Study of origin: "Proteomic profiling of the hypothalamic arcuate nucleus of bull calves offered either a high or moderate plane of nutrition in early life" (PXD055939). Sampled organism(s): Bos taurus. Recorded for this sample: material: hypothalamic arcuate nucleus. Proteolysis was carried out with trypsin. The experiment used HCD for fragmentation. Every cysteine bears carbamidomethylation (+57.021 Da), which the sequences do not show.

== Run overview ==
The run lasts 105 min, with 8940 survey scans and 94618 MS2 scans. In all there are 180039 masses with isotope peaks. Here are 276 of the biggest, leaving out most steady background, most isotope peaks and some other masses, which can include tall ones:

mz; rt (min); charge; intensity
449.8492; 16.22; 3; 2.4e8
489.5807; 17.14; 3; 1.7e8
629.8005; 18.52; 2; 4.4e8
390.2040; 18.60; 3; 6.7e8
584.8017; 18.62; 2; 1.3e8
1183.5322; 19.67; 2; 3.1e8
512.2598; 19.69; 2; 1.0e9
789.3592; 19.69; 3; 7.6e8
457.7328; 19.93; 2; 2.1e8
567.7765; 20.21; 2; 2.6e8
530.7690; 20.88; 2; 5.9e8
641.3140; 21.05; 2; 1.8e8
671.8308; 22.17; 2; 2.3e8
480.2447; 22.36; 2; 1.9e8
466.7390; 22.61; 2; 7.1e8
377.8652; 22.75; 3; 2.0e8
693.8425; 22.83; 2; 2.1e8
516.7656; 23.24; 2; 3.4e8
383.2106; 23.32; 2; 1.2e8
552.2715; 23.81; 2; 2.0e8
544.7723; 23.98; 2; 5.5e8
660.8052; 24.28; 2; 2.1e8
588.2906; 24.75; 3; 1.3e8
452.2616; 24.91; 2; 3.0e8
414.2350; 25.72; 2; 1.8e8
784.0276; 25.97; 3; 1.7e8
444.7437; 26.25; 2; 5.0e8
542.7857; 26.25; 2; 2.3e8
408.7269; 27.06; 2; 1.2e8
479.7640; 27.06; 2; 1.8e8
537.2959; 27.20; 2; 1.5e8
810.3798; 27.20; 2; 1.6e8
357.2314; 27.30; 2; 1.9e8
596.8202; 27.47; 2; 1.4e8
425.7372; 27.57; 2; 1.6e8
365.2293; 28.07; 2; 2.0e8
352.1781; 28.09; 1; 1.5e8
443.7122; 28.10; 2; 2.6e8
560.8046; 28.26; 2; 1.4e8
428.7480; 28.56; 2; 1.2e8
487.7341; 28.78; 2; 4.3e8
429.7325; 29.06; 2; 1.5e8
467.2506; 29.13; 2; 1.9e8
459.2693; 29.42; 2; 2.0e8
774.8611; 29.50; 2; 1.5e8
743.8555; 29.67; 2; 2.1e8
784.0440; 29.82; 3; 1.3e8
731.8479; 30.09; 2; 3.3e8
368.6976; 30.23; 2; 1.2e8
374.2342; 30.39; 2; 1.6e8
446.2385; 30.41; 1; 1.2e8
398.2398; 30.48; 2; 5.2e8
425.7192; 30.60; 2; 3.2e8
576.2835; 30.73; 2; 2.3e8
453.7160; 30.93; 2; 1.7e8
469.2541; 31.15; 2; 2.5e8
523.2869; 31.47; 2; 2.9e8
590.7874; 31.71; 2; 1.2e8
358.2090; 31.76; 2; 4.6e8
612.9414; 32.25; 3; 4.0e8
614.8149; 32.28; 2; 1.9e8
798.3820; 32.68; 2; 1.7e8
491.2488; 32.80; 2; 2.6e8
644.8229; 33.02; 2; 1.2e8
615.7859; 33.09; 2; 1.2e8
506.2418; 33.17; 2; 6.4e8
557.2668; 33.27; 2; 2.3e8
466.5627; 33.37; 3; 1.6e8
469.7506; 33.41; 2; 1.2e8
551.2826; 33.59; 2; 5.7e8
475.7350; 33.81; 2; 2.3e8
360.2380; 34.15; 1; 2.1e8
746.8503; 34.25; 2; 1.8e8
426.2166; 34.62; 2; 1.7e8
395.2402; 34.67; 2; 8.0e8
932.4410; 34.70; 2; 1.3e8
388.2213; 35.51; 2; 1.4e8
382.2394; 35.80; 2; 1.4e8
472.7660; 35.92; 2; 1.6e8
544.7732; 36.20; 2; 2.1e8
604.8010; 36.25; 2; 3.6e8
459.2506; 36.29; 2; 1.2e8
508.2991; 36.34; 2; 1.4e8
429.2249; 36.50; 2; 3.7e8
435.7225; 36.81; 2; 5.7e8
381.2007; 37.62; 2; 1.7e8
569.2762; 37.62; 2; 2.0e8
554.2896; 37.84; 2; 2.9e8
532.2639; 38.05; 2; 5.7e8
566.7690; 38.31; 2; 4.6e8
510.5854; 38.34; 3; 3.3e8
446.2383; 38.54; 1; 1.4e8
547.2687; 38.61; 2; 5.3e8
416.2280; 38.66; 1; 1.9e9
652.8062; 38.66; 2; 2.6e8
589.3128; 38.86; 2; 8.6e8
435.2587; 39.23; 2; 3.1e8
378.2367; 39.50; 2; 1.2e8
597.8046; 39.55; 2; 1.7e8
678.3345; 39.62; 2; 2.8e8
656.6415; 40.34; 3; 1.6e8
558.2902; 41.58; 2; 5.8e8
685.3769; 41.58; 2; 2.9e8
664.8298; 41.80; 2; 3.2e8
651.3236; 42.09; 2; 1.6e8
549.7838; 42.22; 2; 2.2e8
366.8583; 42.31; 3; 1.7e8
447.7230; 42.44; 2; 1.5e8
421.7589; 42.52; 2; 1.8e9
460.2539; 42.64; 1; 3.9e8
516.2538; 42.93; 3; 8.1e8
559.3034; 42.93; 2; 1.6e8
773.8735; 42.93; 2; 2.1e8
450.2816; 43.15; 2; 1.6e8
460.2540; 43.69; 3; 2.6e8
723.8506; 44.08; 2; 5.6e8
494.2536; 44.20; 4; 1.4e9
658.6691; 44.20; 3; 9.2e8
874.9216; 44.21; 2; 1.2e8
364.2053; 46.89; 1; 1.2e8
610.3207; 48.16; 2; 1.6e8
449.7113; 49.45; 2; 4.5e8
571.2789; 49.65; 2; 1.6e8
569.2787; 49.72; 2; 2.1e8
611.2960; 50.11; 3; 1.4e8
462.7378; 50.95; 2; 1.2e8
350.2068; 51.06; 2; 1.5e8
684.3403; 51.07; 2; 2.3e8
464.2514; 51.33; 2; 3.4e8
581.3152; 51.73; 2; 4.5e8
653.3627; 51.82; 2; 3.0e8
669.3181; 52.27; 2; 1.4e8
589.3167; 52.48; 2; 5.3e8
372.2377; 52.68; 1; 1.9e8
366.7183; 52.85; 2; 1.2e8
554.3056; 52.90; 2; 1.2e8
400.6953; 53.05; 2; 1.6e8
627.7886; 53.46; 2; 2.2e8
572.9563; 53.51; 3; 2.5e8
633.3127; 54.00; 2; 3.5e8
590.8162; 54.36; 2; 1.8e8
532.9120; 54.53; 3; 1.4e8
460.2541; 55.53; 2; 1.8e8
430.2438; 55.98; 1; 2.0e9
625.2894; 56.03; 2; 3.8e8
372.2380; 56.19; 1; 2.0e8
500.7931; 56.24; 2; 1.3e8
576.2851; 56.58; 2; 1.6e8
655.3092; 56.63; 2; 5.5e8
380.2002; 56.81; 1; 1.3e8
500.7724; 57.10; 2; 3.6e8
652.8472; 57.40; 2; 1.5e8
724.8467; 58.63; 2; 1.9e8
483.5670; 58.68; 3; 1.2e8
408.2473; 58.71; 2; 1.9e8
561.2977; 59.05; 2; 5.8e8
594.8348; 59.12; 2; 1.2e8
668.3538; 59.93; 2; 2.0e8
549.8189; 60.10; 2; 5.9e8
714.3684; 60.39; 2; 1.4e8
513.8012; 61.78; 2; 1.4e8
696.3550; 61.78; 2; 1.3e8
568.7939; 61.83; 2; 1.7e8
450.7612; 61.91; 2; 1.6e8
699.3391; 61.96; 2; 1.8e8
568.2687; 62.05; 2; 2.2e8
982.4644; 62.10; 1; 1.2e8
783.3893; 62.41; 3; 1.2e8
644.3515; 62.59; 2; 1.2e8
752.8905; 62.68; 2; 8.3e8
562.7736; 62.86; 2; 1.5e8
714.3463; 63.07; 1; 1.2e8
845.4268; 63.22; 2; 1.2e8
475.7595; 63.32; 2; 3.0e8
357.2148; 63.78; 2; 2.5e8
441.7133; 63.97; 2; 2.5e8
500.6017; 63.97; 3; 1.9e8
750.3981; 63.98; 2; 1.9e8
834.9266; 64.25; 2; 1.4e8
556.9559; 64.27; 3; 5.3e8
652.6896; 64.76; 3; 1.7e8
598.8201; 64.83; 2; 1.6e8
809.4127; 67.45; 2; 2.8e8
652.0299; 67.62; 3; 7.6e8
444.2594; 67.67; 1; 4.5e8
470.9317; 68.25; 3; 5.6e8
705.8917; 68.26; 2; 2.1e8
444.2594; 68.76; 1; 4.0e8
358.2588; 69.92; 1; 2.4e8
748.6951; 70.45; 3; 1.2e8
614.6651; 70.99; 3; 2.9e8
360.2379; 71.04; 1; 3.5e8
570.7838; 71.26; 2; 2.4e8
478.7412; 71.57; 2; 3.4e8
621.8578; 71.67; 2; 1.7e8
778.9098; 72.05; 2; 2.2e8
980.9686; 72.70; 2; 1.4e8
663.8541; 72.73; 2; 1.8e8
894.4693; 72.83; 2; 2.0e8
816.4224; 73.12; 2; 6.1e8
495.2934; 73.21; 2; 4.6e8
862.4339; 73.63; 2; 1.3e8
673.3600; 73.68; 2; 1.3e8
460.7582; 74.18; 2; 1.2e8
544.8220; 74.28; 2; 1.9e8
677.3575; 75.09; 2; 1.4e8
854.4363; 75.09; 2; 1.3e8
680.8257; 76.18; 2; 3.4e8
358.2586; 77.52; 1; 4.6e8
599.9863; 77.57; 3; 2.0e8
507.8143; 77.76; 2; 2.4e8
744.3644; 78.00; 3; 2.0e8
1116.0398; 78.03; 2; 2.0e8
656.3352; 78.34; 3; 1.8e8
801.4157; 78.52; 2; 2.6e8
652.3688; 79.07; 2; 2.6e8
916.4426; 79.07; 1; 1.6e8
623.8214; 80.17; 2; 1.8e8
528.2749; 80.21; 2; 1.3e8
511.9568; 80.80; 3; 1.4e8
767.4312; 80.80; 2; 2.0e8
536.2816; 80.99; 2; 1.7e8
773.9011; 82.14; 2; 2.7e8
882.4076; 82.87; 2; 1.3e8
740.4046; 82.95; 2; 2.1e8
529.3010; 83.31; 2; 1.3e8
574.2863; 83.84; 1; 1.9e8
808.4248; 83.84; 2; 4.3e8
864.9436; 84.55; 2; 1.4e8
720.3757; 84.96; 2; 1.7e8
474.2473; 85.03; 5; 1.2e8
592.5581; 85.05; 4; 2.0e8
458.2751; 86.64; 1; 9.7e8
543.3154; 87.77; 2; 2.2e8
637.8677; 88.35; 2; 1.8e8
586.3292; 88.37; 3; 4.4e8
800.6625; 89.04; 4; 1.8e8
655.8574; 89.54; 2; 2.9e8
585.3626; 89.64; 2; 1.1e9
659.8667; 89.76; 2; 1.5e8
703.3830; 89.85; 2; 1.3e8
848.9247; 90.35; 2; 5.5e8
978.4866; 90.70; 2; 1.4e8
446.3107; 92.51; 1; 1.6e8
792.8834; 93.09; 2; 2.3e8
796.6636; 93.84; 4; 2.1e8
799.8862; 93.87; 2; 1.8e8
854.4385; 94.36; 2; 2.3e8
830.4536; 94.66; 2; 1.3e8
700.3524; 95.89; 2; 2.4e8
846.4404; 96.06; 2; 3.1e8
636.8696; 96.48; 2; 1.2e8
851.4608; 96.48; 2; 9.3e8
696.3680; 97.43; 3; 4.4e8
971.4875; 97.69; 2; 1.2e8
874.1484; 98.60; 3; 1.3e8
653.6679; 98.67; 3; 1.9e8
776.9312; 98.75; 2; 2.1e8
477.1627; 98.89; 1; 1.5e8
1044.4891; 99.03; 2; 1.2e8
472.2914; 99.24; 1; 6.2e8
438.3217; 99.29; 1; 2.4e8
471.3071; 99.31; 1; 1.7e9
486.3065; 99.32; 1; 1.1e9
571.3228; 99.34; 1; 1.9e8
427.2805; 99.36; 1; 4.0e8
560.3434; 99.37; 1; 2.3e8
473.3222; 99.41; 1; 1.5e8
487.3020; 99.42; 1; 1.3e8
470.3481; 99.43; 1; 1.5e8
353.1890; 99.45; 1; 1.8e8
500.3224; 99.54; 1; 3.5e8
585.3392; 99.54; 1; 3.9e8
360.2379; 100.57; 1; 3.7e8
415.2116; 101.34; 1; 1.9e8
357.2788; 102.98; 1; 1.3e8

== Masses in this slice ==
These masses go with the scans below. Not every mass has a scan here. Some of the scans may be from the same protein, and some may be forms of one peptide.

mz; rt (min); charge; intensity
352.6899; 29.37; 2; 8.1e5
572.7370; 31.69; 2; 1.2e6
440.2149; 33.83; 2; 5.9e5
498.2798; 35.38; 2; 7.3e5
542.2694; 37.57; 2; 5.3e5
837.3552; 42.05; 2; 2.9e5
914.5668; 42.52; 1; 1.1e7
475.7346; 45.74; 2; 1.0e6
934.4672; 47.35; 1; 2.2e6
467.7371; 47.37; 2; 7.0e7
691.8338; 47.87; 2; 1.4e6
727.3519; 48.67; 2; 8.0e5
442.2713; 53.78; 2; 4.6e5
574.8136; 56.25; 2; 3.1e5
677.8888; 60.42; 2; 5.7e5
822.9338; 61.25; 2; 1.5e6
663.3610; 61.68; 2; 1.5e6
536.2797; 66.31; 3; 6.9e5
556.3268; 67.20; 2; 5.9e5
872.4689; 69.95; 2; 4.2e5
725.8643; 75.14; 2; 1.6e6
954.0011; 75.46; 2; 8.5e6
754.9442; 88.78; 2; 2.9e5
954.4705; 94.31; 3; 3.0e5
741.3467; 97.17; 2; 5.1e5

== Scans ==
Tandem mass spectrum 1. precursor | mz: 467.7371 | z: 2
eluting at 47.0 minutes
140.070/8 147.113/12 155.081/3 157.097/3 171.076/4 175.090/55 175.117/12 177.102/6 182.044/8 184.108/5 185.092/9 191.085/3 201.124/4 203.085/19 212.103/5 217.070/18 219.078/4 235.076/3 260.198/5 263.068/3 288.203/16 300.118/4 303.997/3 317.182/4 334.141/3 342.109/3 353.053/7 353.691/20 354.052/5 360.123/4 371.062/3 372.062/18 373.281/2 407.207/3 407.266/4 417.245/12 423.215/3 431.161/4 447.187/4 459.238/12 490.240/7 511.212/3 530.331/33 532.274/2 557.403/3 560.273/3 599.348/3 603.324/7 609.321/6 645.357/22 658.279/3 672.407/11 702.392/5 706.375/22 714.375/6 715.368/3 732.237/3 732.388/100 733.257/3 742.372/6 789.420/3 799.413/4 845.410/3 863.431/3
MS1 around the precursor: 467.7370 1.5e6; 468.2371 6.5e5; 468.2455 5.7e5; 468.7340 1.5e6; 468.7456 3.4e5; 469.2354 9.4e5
Call: AMSDLELR
Reliability: 99%
Protein: Vasopressin-neurophysin 2-copeptin (AVP, P01180)
Labelled peaks: 175.117 [y1] | 288.203 [y2] | 417.245 [y3] | 530.331 [y4] | 645.357 [y5] | 732.388 [y6] | 863.431 [y7] | 203.085 [b2] | 714.375 [y6-18] | 715.368 [y6-17] | 423.215 [y7-18^2+] | 175.090 [a2] | 191.085 [internal-MS-28] | 219.078 [internal-MS] | 447.187 [internal-MSDL]

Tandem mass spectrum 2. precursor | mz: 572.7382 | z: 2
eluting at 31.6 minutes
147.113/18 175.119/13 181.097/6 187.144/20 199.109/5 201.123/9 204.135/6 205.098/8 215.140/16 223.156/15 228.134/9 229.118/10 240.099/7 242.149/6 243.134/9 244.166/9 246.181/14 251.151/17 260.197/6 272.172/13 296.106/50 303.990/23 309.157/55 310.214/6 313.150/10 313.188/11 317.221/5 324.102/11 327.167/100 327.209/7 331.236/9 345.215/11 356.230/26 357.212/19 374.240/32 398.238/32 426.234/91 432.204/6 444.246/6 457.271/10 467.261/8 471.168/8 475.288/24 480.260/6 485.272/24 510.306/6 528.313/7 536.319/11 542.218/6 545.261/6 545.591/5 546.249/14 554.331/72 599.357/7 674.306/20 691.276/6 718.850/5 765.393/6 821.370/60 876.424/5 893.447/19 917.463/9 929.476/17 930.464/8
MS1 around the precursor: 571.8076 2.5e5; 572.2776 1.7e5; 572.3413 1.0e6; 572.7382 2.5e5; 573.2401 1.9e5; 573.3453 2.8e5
Call: CYFQNCPR
Reliability: 99%
Protein: Vasopressin-neurophysin 2-copeptin (AVP, P01180)
Labelled peaks: 175.119 [y1] | 272.172 [y2] | 432.204 [y3] | 546.249 [y4] | 674.306 [y5] | 821.370 [y6] | 324.102 [b2] | 471.168 [b3] | 296.106 [a2]

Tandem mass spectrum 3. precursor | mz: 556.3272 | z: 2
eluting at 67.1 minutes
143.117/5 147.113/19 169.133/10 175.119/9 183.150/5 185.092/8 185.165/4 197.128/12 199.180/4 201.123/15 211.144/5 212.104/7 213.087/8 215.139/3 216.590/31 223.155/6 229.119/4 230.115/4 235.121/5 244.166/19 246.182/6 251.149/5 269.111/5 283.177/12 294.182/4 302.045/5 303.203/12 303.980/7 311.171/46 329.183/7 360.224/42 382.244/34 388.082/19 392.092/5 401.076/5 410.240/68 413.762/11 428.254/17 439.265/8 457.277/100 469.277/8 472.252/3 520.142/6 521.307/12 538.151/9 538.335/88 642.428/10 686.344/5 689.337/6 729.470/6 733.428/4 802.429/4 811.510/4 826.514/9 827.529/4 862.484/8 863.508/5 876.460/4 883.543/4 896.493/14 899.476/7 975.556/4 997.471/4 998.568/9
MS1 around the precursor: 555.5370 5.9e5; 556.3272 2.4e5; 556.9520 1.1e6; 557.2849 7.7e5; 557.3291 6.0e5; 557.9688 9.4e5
Call: LDGPSGALLLR
Reliability: 90%
Protein: Vasopressin-neurophysin 2-copeptin (AVP, P01180)
Labelled peaks: 175.119 [y1] | 642.428 [y6] | 729.470 [y7] | 826.514 [y8] | 413.762 [y8^2+] | 883.543 [y9] | 998.568 [y10] | 229.119 [b2] | 201.123 [a2]

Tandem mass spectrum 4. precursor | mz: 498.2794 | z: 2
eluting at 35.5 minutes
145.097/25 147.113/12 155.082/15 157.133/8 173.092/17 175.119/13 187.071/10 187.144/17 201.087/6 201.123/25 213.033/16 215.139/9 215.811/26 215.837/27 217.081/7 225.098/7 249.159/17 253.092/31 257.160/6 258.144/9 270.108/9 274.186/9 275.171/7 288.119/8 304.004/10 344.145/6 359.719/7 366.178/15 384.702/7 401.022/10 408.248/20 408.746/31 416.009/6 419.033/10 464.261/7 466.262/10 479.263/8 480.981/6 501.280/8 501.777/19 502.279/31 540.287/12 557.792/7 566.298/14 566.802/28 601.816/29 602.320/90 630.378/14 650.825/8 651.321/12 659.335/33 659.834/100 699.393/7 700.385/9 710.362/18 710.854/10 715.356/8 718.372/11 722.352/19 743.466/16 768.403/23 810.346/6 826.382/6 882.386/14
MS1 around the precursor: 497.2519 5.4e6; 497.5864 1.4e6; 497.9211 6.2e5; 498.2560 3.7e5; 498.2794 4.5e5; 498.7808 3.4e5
Call: DHLLLEQK
Reliability: 90%
Protein: TSC complex subunit 1 (TSC1, A0AAA9SWW0)
Labelled peaks: 147.113 [y1] | 275.171 [y2] | 630.378 [y5] | 743.466 [y6] | 253.092 [b2] | 366.178 [b3] | 479.263 [b4] | 257.160 [y2-18] | 258.144 [y2-17] | 225.098 [a2]

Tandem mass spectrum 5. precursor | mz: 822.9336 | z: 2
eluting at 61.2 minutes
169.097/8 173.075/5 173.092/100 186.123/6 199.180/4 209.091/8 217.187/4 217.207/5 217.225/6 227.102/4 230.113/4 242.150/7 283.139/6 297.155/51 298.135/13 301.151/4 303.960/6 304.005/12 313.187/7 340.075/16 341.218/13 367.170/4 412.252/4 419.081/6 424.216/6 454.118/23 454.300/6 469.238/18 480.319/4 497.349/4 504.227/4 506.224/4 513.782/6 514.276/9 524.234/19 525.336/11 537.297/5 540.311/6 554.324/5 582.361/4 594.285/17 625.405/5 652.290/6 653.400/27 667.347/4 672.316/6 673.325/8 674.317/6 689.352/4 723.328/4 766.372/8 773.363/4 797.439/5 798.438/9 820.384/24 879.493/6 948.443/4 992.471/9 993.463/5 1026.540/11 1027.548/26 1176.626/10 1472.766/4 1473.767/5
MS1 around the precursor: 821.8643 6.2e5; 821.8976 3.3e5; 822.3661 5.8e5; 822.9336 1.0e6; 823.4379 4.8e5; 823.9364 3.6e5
Call: LVQLAGAPEPAEPAQPG
Reliability: 99%
Protein: Vasopressin-neurophysin 2-copeptin (AVP, P01180)
Labelled peaks: 173.092 [y2] | 301.151 [y3] | 469.238 [y5] | 766.372 [y8] | 992.471 [y10] | 341.218 [b3] | 454.300 [b4] | 525.336 [b5] | 582.361 [b6] | 653.400 [b7] | 879.493 [b9] | 1176.626 [b12] | 1472.766 [b15] | 283.139 [y3-18] | 652.290 [y7-17] | 625.405 [a7] | 242.150 [internal-LAG] | 297.155 [internal-PAQ] | 313.187 [internal-QLA] | 412.252 [internal-VQLA] | 524.234 [internal-PEPAE] | 594.285 [internal-PAEPAQ] | 1473.767 [b15 iso1]

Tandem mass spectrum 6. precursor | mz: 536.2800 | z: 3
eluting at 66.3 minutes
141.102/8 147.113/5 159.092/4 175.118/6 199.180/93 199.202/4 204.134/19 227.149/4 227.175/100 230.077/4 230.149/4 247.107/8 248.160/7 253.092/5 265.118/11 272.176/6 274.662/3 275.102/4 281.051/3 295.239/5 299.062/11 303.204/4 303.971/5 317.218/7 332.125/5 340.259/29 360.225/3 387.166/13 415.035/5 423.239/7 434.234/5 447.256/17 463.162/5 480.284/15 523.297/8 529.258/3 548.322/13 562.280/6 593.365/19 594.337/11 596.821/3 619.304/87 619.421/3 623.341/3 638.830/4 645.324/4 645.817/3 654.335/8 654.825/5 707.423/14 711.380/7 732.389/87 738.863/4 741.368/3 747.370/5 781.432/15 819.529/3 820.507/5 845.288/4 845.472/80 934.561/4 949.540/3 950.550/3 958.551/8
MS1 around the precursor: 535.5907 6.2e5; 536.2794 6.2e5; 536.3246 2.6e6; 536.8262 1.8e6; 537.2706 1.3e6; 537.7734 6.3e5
Call: IWDNEEILAGYKR
Reliability: 90%
Protein: Asparagine--tRNA ligase, cytoplasmic (NARS, Q2KJG3)
Labelled peaks: 175.118 [y1] | 523.297 [y4] | 594.337 [y5] | 707.423 [y6] | 820.507 [y7] | 949.540 [y8] | 596.821 [y10^2+] | 654.335 [y11^2+] | 747.370 [y12^2+] | 645.324 [y11-18^2+] | 645.817 [y11-17^2+] | 738.863 [y12-17^2+] | 272.176 [a2] | 159.092 [imm W] | 950.550 [y8 iso1]

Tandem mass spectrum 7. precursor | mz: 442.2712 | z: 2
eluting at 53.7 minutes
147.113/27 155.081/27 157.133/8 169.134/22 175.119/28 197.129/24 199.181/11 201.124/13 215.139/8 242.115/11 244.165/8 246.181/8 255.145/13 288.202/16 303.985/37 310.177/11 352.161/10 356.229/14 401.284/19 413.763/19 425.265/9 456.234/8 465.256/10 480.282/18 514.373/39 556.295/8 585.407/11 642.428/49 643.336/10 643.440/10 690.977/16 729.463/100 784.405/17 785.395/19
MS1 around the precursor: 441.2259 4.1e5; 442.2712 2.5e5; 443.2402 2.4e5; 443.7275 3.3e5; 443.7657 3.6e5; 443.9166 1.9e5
Compared with scan 3, the neutral mass is about 228.11 Da lighter. Recurring here: scan 3's y1, y6, y7 and y8^2+.
Call: GPSGALLLR
Reliability: 99%
Protein: Vasopressin-neurophysin 2-copeptin (AVP, P01180)
Labelled peaks: 175.119 [y1] | 288.202 [y2] | 401.284 [y3] | 514.373 [y4] | 585.407 [y5] | 642.428 [y6] | 729.463 [y7] | 413.763 [y8^2+] | 155.081 [b2] | 242.115 [b3] | 356.229 [y7-18^2+] | 352.161 [b5-18]

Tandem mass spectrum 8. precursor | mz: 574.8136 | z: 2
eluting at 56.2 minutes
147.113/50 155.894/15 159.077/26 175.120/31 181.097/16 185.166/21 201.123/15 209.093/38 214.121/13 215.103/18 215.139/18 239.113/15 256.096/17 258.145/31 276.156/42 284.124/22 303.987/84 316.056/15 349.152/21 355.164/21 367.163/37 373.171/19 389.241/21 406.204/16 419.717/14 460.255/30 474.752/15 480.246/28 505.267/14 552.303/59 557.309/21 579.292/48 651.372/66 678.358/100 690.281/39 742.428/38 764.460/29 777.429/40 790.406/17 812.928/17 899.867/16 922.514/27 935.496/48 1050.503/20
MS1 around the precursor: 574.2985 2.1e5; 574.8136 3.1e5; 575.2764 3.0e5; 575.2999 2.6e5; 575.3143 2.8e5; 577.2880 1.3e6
Call: EPGTLVYIEK
Reliability: 99%
Protein: KIAA1217 (KIAA1217, A0A3Q1N716)
Labelled peaks: 147.113 [y1] | 276.156 [y2] | 389.241 [y3] | 552.303 [y4] | 651.372 [y5] | 764.460 [y6] | 922.514 [y8] | 284.124 [b3] | 258.145 [y2-18] | 209.093 [b2-18] | 367.163 [b4-18] | 480.246 [b5-18] | 505.267 [internal-VYIE]

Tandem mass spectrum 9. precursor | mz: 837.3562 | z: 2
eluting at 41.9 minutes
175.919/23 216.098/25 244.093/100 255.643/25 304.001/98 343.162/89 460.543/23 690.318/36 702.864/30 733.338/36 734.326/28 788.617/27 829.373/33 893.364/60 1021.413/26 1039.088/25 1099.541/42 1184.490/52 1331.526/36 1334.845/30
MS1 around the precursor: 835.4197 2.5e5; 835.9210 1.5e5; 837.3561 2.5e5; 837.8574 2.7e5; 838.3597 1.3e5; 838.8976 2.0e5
Call: NEVFYQCPDQM[Oxidation]AR
Reliability: 99%
Protein: F-box only protein 3 (FBXO3, A6H7H7)
Labelled peaks: 733.338 [y6] | 893.364 [y7] | 1021.413 [y8] | 1184.490 [y9] | 1331.526 [y10] | 244.093 [b2] | 343.162 [b3] | 216.098 [a2]

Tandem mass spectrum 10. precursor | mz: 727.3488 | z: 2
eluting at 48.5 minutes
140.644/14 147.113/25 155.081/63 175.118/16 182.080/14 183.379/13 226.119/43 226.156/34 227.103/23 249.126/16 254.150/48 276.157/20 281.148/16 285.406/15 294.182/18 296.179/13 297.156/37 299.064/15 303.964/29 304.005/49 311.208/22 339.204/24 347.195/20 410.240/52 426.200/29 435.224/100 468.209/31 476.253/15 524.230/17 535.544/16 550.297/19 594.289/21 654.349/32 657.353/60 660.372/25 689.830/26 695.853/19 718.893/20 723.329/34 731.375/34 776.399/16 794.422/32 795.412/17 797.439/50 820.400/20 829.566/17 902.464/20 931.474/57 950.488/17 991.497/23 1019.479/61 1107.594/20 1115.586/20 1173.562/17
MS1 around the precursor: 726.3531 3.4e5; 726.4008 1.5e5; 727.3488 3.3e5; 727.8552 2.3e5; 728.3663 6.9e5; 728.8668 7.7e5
Call: AGAPEPAEPAQPGVY
Reliability: 99%
Protein: Vasopressin-neurophysin 2-copeptin (AVP, P01180)
Labelled peaks: 182.080 [y1] | 281.148 [y2] | 435.224 [y4] | 731.375 [y7] | 297.156 [b4] | 426.200 [b5] | 594.289 [b7] | 723.329 [b8] | 1019.479 [b11] | 1173.562 [b13] | 226.119 [internal-GAP] | 254.150 [internal-PGV] | 550.297 [internal-PAQPGV]

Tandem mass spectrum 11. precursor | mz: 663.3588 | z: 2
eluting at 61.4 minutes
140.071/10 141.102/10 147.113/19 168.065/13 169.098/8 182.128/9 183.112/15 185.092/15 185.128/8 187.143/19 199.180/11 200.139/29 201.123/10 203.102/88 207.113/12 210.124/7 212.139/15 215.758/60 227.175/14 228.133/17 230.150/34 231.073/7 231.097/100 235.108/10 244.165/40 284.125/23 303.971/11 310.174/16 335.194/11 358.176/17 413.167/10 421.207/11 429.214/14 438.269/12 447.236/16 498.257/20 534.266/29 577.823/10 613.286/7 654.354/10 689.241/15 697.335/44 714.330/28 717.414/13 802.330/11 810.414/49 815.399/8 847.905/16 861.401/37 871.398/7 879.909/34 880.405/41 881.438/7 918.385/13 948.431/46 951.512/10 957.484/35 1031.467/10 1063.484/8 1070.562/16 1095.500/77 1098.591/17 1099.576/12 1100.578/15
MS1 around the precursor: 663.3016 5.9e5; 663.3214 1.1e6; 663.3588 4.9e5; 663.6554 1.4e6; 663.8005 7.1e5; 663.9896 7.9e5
Call: QVFAYSTATIPK
Reliability: 90%
Protein: KIAA1217 (KIAA1217, A0A3Q1N716)
Labelled peaks: 147.113 [y1] | 244.165 [y2] | 717.414 [y7] | 951.512 [y9] | 1098.591 [y10] | 228.133 [b2] | 210.124 [b2-18] | 358.176 [b3-17] | 429.214 [b4-17] | 200.139 [a2] | 654.354 [precursor-18^2+]
Probably mixed in: TKPADEEM[Oxidation]LFIYSHYK (3+), giving 230.150 [b2] | 310.174 [y2] | 447.236 [y3] | 534.266 [y4] | 697.335 [y5] | 810.414 [y6] | 918.385 [b8] | 957.484 [y7] | 1031.467 [b9] | 1070.562 [y8]

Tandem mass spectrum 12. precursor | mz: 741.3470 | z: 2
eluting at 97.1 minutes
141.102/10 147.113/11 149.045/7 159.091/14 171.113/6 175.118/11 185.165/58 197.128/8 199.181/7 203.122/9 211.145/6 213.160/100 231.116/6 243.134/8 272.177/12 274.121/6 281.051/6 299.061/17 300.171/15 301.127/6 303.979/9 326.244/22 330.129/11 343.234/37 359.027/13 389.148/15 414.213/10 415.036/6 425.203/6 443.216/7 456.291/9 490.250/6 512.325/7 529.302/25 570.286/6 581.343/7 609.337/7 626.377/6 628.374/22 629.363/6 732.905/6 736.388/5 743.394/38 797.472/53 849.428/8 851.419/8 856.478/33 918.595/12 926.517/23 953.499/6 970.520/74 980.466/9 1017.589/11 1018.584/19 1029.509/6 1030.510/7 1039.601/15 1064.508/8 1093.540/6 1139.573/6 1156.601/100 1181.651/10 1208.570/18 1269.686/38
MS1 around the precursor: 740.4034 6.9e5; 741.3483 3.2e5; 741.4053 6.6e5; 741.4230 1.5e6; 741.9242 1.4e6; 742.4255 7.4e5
Call: LCDLEDFVDDLK
Reliability: 90%
Protein: KIAA1217 (KIAA1217, A0A3Q1N716)
Labelled peaks: 147.113 [y1] | 490.250 [y4] | 736.388 [y6] | 851.419 [y7] | 980.466 [y8] | 1093.540 [y9] | 1208.570 [y10] | 274.121 [b2] | 389.148 [b3]
Probably mixed in: VLIWNLDVGEPVK (2+), giving 213.160 [b2] | 326.244 [b3] | 343.234 [y3] | 512.325 [b4] | 529.302 [y5] | 743.394 [y7] | 856.478 [y8] | 970.520 [y9] | 1156.601 [y10] | 1269.686 [y11]

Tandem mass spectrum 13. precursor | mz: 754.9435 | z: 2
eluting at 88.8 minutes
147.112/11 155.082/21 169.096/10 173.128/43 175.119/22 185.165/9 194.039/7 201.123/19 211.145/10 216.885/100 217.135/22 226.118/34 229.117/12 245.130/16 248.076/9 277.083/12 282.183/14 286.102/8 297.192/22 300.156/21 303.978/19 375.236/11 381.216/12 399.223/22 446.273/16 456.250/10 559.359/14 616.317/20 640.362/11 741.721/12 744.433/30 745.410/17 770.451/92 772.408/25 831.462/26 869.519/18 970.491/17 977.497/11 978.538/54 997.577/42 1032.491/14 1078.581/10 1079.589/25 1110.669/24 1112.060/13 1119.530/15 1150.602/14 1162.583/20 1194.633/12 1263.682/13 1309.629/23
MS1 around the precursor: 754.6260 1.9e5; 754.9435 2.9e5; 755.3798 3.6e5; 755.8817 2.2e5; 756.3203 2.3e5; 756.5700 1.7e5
Call: EGIVIQVPAVISQR
Reliability: 90%
Protein: Synaptosomal-associated protein 47 (SNAP47, A6QP11)
Labelled peaks: 175.119 [y1] | 770.451 [y7] | 869.519 [y8] | 997.577 [y9] | 1110.669 [y10] | 300.156 [b3] | 399.223 [b4] | 640.362 [b6] | 381.216 [b4-18]
Probably mixed in: SIDSEFSNAIASIR (2+), giving 201.123 [b2] | 375.236 [y3] | 446.273 [y4] | 559.359 [y5] | 744.433 [y7] | 831.462 [y8] | 978.538 [y9] | 1309.629 [y12]

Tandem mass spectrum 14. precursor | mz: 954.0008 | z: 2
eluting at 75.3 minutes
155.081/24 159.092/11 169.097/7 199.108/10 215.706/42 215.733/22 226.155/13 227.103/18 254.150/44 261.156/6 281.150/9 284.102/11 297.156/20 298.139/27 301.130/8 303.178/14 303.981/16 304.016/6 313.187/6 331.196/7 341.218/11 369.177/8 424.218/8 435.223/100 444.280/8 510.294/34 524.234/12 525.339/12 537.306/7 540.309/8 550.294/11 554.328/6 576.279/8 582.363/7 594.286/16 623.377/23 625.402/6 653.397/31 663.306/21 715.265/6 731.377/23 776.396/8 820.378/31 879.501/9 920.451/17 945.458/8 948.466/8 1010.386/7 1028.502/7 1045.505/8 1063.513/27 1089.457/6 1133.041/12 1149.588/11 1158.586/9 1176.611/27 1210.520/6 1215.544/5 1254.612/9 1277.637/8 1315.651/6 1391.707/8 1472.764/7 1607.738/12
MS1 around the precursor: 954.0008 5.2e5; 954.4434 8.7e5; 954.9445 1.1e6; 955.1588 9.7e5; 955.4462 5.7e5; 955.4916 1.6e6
Relative to scan 5, the neutral mass is about 262.13 Da heavier. Shared peaks include scan 5's b3, b5, b6, b7, b9, b12 and b15. Shifted by that mass: that scan's y2 to 435.223 (y4 here), y5 to 731.377 (y7 here), y8 to 1028.502 (y10 here), y10 to 1254.612 (y12 here).
Call: LVQLAGAPEPAEPAQPGVY
Reliability: 90%
Protein: Vasopressin-neurophysin 2-copeptin (AVP, P01180)
Labelled peaks: 281.150 [y2] | 435.223 [y4] | 731.377 [y7] | 1028.502 [y10] | 1254.612 [y12] | 341.218 [b3] | 525.339 [b5] | 582.363 [b6] | 653.397 [b7] | 879.501 [b9] | 1176.611 [b12] | 1472.764 [b15] | 625.402 [a7] | 254.150 [internal-PGV] | 297.156 [internal-PAQ] | 298.139 [internal-APE] | 313.187 [internal-QLA] | 369.177 [internal-AEPA] | 524.234 [internal-PEPAE] | 550.294 [internal-PAQPGV] | 594.286 [internal-PAEPAQ]
Probably mixed in: WNTDNTLGTEISWENK (2+), giving 261.156 [y2] | 301.130 [b2] | 576.279 [y4] | 663.306 [y5] | 776.396 [y6] | 1277.637 [y11]

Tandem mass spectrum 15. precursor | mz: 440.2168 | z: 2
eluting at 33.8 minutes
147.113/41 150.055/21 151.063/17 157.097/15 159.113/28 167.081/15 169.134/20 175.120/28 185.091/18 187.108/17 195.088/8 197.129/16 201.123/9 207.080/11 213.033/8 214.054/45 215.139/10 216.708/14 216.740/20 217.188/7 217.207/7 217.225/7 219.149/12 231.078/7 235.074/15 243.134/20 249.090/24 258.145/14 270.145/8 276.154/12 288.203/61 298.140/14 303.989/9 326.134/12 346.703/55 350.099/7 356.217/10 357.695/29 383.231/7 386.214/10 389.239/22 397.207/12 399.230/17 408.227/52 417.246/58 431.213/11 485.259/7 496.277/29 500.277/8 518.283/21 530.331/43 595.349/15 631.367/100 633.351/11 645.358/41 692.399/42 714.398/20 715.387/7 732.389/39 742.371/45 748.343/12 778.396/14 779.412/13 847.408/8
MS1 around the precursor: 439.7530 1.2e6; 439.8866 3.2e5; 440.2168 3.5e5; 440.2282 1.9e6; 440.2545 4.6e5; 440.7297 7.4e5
Compared with scan 1, this peptide measures about 55.04 Da lighter. Shared peaks include that scan's y1, y2, y3, y4, y5 and y6.
Call: M[Oxidation]SDLELR
Reliability: 99%
Protein: Vasopressin-neurophysin 2-copeptin (AVP, P01180)
Labelled peaks: 175.120 [y1] | 288.203 [y2] | 417.246 [y3] | 530.331 [y4] | 645.358 [y5] | 732.389 [y6] | 235.074 [b2] | 350.099 [b3] | 357.695 [y6-18^2+] | 207.080 [a2] | 431.213 [precursor-18^2+] | 356.217 [internal-LEL]

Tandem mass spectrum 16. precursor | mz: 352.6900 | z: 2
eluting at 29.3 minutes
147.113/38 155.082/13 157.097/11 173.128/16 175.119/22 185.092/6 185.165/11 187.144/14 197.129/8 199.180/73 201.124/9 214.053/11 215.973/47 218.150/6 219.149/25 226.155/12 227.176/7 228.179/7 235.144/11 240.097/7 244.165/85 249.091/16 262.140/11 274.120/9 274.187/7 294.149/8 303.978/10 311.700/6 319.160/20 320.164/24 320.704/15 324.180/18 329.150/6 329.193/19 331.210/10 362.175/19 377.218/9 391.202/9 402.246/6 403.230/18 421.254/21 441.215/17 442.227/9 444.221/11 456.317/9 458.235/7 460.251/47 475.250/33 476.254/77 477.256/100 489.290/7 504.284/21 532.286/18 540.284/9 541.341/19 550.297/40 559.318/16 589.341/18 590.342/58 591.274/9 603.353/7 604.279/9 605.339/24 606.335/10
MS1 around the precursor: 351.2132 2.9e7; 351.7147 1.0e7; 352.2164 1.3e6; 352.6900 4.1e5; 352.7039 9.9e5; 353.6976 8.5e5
Call: no confident match

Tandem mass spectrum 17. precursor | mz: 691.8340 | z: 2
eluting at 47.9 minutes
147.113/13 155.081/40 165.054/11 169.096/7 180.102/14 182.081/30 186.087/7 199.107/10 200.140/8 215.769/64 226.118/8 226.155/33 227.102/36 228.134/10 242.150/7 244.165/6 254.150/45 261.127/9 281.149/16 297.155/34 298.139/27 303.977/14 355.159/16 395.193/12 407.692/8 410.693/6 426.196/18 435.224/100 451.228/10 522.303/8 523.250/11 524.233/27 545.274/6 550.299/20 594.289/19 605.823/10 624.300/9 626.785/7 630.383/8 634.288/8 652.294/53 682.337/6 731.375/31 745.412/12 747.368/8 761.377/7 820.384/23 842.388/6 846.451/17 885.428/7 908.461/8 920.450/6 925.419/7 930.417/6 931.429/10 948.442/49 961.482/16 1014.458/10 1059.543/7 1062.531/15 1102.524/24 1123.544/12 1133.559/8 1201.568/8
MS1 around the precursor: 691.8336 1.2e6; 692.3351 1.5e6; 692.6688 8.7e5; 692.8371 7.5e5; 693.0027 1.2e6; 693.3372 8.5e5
Relative to scan 10, the neutral mass is about 71.03 Da lighter. Shared peaks include that scan's y1, y2, y4 and y7. Moved by the same mass: that scan's b7 to 523.250 (b6 here), b8 to 652.294 (b7 here), b11 to 948.442 (b10 here), b13 to 1102.524 (b12 here).
Call: GAPEPAEPAQPGVY
Reliability: 99%
Protein: Vasopressin-neurophysin 2-copeptin (AVP, P01180)
Labelled peaks: 182.081 [y1] | 281.149 [y2] | 435.224 [y4] | 731.375 [y7] | 226.118 [b3] | 355.159 [b4] | 523.250 [b6] | 652.294 [b7] | 820.384 [b9] | 948.442 [b10] | 1102.524 [b12] | 634.288 [b7-18] | 624.300 [a7] | 920.450 [a10] | 254.150 [internal-PGV] | 297.155 [internal-PAQ] | 298.139 [internal-APE] | 395.193 [internal-APEP] | 426.196 [internal-EPAQ] | 451.228 [internal-PAQPG] | 524.233 [internal-PEPAE] | 550.299 [internal-PAQPGV] | 594.289 [internal-PAEPAQ]

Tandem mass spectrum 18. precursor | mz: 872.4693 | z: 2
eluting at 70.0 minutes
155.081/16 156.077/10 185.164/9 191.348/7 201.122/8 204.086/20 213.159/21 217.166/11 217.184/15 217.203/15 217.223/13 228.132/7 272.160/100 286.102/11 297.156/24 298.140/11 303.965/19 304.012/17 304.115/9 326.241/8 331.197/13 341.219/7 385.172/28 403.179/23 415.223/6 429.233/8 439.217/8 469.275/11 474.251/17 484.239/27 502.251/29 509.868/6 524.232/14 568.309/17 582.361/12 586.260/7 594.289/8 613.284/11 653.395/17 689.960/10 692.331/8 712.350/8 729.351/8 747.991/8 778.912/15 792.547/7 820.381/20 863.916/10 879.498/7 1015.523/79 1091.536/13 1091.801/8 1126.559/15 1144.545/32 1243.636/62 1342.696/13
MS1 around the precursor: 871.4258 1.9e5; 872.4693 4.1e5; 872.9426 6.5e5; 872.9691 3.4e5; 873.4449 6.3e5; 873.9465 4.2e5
Against scan 5, the neutral mass is about 99.07 Da heavier. Recurring here: scan 5's b3, b6, b7 and b9. Moved by the same mass: that scan's y2 to 272.160 (y3 here), y5 to 568.309 (y6 here), y10 to 1091.536 (y11 here).
Call: LVQLAGAPEPAEPAQPGV
Reliability: 90%
Protein: Vasopressin-neurophysin 2-copeptin (AVP, P01180)
Labelled peaks: 272.160 [y3] | 568.309 [y6] | 1091.536 [y11] | 213.159 [b2] | 341.219 [b3] | 582.361 [b6] | 653.395 [b7] | 879.498 [b9] | 185.164 [a2] | 297.156 [internal-PAQ] | 298.140 [internal-APE] | 524.232 [internal-PEPAE] | 594.289 [internal-PAEPAQ]

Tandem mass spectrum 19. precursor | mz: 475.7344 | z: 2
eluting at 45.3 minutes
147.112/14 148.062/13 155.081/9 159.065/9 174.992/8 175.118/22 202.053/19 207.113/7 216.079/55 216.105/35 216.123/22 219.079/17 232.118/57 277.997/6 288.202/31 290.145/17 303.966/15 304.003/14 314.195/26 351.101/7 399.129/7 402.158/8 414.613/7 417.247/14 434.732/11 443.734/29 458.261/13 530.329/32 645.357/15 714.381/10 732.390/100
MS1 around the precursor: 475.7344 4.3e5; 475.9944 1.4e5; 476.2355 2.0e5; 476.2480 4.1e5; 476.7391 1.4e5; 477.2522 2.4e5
Relative to scan 1, the neutral mass is about 15.99 Da heavier. The peaks in common include that scan's y1, y2, y3, y4, y5 and y6. Moved by the same mass: scan 1's b2 to 219.079.
Call: AM[Oxidation]SDLELR
Reliability: 99%
Protein: Vasopressin-neurophysin 2-copeptin (AVP, P01180)
Labelled peaks: 175.118 [y1] | 288.202 [y2] | 417.247 [y3] | 530.329 [y4] | 645.357 [y5] | 732.390 [y6] | 219.079 [b2] | 714.381 [y6-18] | 155.081 [b2-64] | 443.734 [precursor-64^2+]

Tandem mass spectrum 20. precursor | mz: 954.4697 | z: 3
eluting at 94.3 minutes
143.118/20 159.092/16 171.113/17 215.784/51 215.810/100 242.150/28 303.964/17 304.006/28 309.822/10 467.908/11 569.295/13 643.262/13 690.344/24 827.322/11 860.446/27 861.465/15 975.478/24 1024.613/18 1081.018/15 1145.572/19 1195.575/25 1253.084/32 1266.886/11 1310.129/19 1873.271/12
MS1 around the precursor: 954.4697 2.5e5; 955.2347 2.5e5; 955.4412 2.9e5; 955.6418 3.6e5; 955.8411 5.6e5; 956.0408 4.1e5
Call: GLALDTETELERQDEALDGITEAVDR at M+2
Reliability: 90%
Protein: Synaptosomal-associated protein 47 (SNAP47, A6QP11)
Labelled peaks: 690.344 [y6] | 860.446 [y8] | 975.478 [y9] | 1195.575 [y21^2+] | 1253.084 [y22^2+] | 171.113 [b2] | 242.150 [b3] | 143.118 [a2]

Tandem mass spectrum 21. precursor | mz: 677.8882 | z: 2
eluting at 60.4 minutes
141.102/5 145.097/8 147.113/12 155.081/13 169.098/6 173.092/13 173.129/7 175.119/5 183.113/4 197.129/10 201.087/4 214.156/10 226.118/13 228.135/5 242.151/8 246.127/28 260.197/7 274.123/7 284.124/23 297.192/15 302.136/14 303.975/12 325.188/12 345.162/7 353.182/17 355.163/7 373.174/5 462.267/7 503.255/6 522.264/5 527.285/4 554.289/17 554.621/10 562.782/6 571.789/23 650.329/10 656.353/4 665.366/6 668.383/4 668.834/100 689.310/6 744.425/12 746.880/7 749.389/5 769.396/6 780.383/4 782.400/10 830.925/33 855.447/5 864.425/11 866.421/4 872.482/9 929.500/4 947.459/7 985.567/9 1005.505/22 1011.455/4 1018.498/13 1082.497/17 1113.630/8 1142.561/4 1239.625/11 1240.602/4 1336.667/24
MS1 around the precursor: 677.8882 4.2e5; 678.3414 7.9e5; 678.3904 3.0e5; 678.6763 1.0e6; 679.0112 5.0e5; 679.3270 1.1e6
Call: QLQLQNQELLK
Reliability: 90%
Protein: KIAA1217 (KIAA1217, A0A3Q1N716)
Labelled peaks: 147.113 [y1] | 260.197 [y2] | 744.425 [y6] | 872.482 [y7] | 985.567 [y8] | 1113.630 [y9] | 242.151 [b2] | 353.182 [b3-17] | 214.156 [a2]
Probably mixed in: CLAM[Oxidation]DVQAFER (2+), giving 175.119 [y1] | 274.123 [b2] | 345.162 [b3] | 522.264 [y4] | 650.329 [y5] | 749.389 [y6] | 864.425 [y7] | 1011.455 [y8] | 1082.497 [y9]

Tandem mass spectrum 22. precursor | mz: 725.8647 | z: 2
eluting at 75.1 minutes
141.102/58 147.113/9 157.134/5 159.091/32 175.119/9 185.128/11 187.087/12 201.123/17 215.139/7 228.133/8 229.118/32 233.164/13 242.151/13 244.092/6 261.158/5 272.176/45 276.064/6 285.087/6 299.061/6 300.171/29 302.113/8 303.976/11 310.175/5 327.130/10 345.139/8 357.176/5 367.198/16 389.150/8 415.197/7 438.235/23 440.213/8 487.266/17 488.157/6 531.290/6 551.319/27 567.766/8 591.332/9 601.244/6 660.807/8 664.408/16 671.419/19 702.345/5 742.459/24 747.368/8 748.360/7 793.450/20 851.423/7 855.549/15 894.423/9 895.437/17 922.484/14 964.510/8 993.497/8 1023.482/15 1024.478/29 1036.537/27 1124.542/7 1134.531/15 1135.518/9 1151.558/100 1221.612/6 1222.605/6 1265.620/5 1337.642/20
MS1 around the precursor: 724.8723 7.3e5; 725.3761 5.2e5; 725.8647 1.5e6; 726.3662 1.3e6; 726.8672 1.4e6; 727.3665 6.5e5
Compared with scan 6, this peptide measures about 156.10 Da lighter. Shifted by that mass: that scan's y4 to 367.198 (y3 here), y5 to 438.235 (y4 here), y6 to 551.319 (y5 here), y7 to 664.408 (y6 here), y8 to 793.450 (y7 here).
Call: IWDNEEILAGYK
Reliability: 99%
Protein: Asparagine--tRNA ligase, cytoplasmic (NARS, Q2KJG3)
Labelled peaks: 147.113 [y1] | 310.175 [y2] | 367.198 [y3] | 438.235 [y4] | 551.319 [y5] | 664.408 [y6] | 793.450 [y7] | 922.484 [y8] | 1036.537 [y9] | 1151.558 [y10] | 1337.642 [y11] | 300.171 [b2] | 415.197 [b3] | 1134.531 [y10-17] | 567.766 [y10-17^2+] | 660.807 [y11-17^2+] | 272.176 [a2] | 157.134 [internal-LA-28] | 185.128 [internal-LA] | 242.151 [internal-LAG] | 244.092 [internal-NE] | 302.113 [internal-WD] | 159.091 [imm W]

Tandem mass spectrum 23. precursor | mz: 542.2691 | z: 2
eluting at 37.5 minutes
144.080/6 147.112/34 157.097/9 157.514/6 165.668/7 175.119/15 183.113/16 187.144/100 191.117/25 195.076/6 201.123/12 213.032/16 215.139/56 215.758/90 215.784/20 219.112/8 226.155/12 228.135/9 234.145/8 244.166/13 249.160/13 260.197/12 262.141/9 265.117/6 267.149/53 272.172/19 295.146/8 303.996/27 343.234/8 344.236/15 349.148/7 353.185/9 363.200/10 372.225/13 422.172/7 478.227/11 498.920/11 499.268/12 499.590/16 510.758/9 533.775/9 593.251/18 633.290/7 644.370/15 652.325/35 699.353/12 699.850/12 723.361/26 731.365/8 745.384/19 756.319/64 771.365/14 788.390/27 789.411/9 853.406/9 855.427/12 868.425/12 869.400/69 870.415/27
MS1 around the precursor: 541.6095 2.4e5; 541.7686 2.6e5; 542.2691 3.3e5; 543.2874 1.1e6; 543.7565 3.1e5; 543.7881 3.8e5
Call: TLIYDDTSR
Reliability: 99%
Protein: a variant or close relative of IGL@ protein (IGL@, Q3T101)
Labelled peaks: 175.119 [y1] | 363.200 [y3] | 478.227 [y4] | 593.251 [y5] | 756.319 [y6] | 869.400 [y7] | 215.139 [b2] | 187.144 [a2]

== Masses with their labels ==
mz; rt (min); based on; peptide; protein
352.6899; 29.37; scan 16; not assigned; -
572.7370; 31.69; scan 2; CYFQNCPR; AVP
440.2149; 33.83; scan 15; M[Oxidation]SDLELR; AVP
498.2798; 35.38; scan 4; DHLLLEQK; TSC1
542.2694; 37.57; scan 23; TLIYDDTSR; a variant or close relative of IGL@
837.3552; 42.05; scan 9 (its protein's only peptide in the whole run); NEVFYQCPDQM[Oxidation]AR; FBXO3 (rests on one peptide)
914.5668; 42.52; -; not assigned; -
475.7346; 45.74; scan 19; AM[Oxidation]SDLELR; AVP
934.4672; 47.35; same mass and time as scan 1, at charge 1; AMSDLELR; AVP
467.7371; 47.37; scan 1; AMSDLELR; AVP
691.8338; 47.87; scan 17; GAPEPAEPAQPGVY; AVP
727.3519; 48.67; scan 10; AGAPEPAEPAQPGVY; AVP
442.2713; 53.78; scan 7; GPSGALLLR; AVP
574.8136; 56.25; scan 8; EPGTLVYIEK; KIAA1217 (A0A3Q1N716)
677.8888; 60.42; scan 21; QLQLQNQELLK; KIAA1217 (A0A3Q1N716)
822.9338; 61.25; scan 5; LVQLAGAPEPAEPAQPG; AVP
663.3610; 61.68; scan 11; QVFAYSTATIPK; KIAA1217 (A0A3Q1N716)
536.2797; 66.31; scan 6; IWDNEEILAGYKR; NARS
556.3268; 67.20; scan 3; LDGPSGALLLR; AVP
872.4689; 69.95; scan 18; LVQLAGAPEPAEPAQPGV; AVP
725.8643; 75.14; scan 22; IWDNEEILAGYK; NARS
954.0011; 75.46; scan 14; LVQLAGAPEPAEPAQPGVY; AVP
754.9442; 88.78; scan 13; EGIVIQVPAVISQR; SNAP47
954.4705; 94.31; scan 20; GLALDTETELERQDEALDGITEAVDR at M+2; SNAP47
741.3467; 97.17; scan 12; LCDLEDFVDDLK; KIAA1217 (A0A3Q1N716)

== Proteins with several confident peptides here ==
- Scans 1, 2, 3, 5, 7, 10, 14, 15, 17, 18 and 19: 10 peptides of Vasopressin-neurophysin 2-copeptin (AVP, P01180). These scans cover residues 20-27, 32-39 and 137-166 of its 166 residues.
- Scans 6 and 22: 2 peptides of Asparagine--tRNA ligase, cytoplasmic (NARS, Q2KJG3). These scans cover residues 490-502 of its 559 residues.
- Scans 8, 11, 12 and 21: 4 peptides of KIAA1217 (KIAA1217, A0A3Q1N716). These scans cover residues 514-523, 544-555, 665-675 and 725-736 of its 1937 residues.
- Scans 13 and 20: 2 peptides of Synaptosomal-associated protein 47 (SNAP47, A6QP11). These scans cover residues 208-221 and 379-404 of its 420 residues.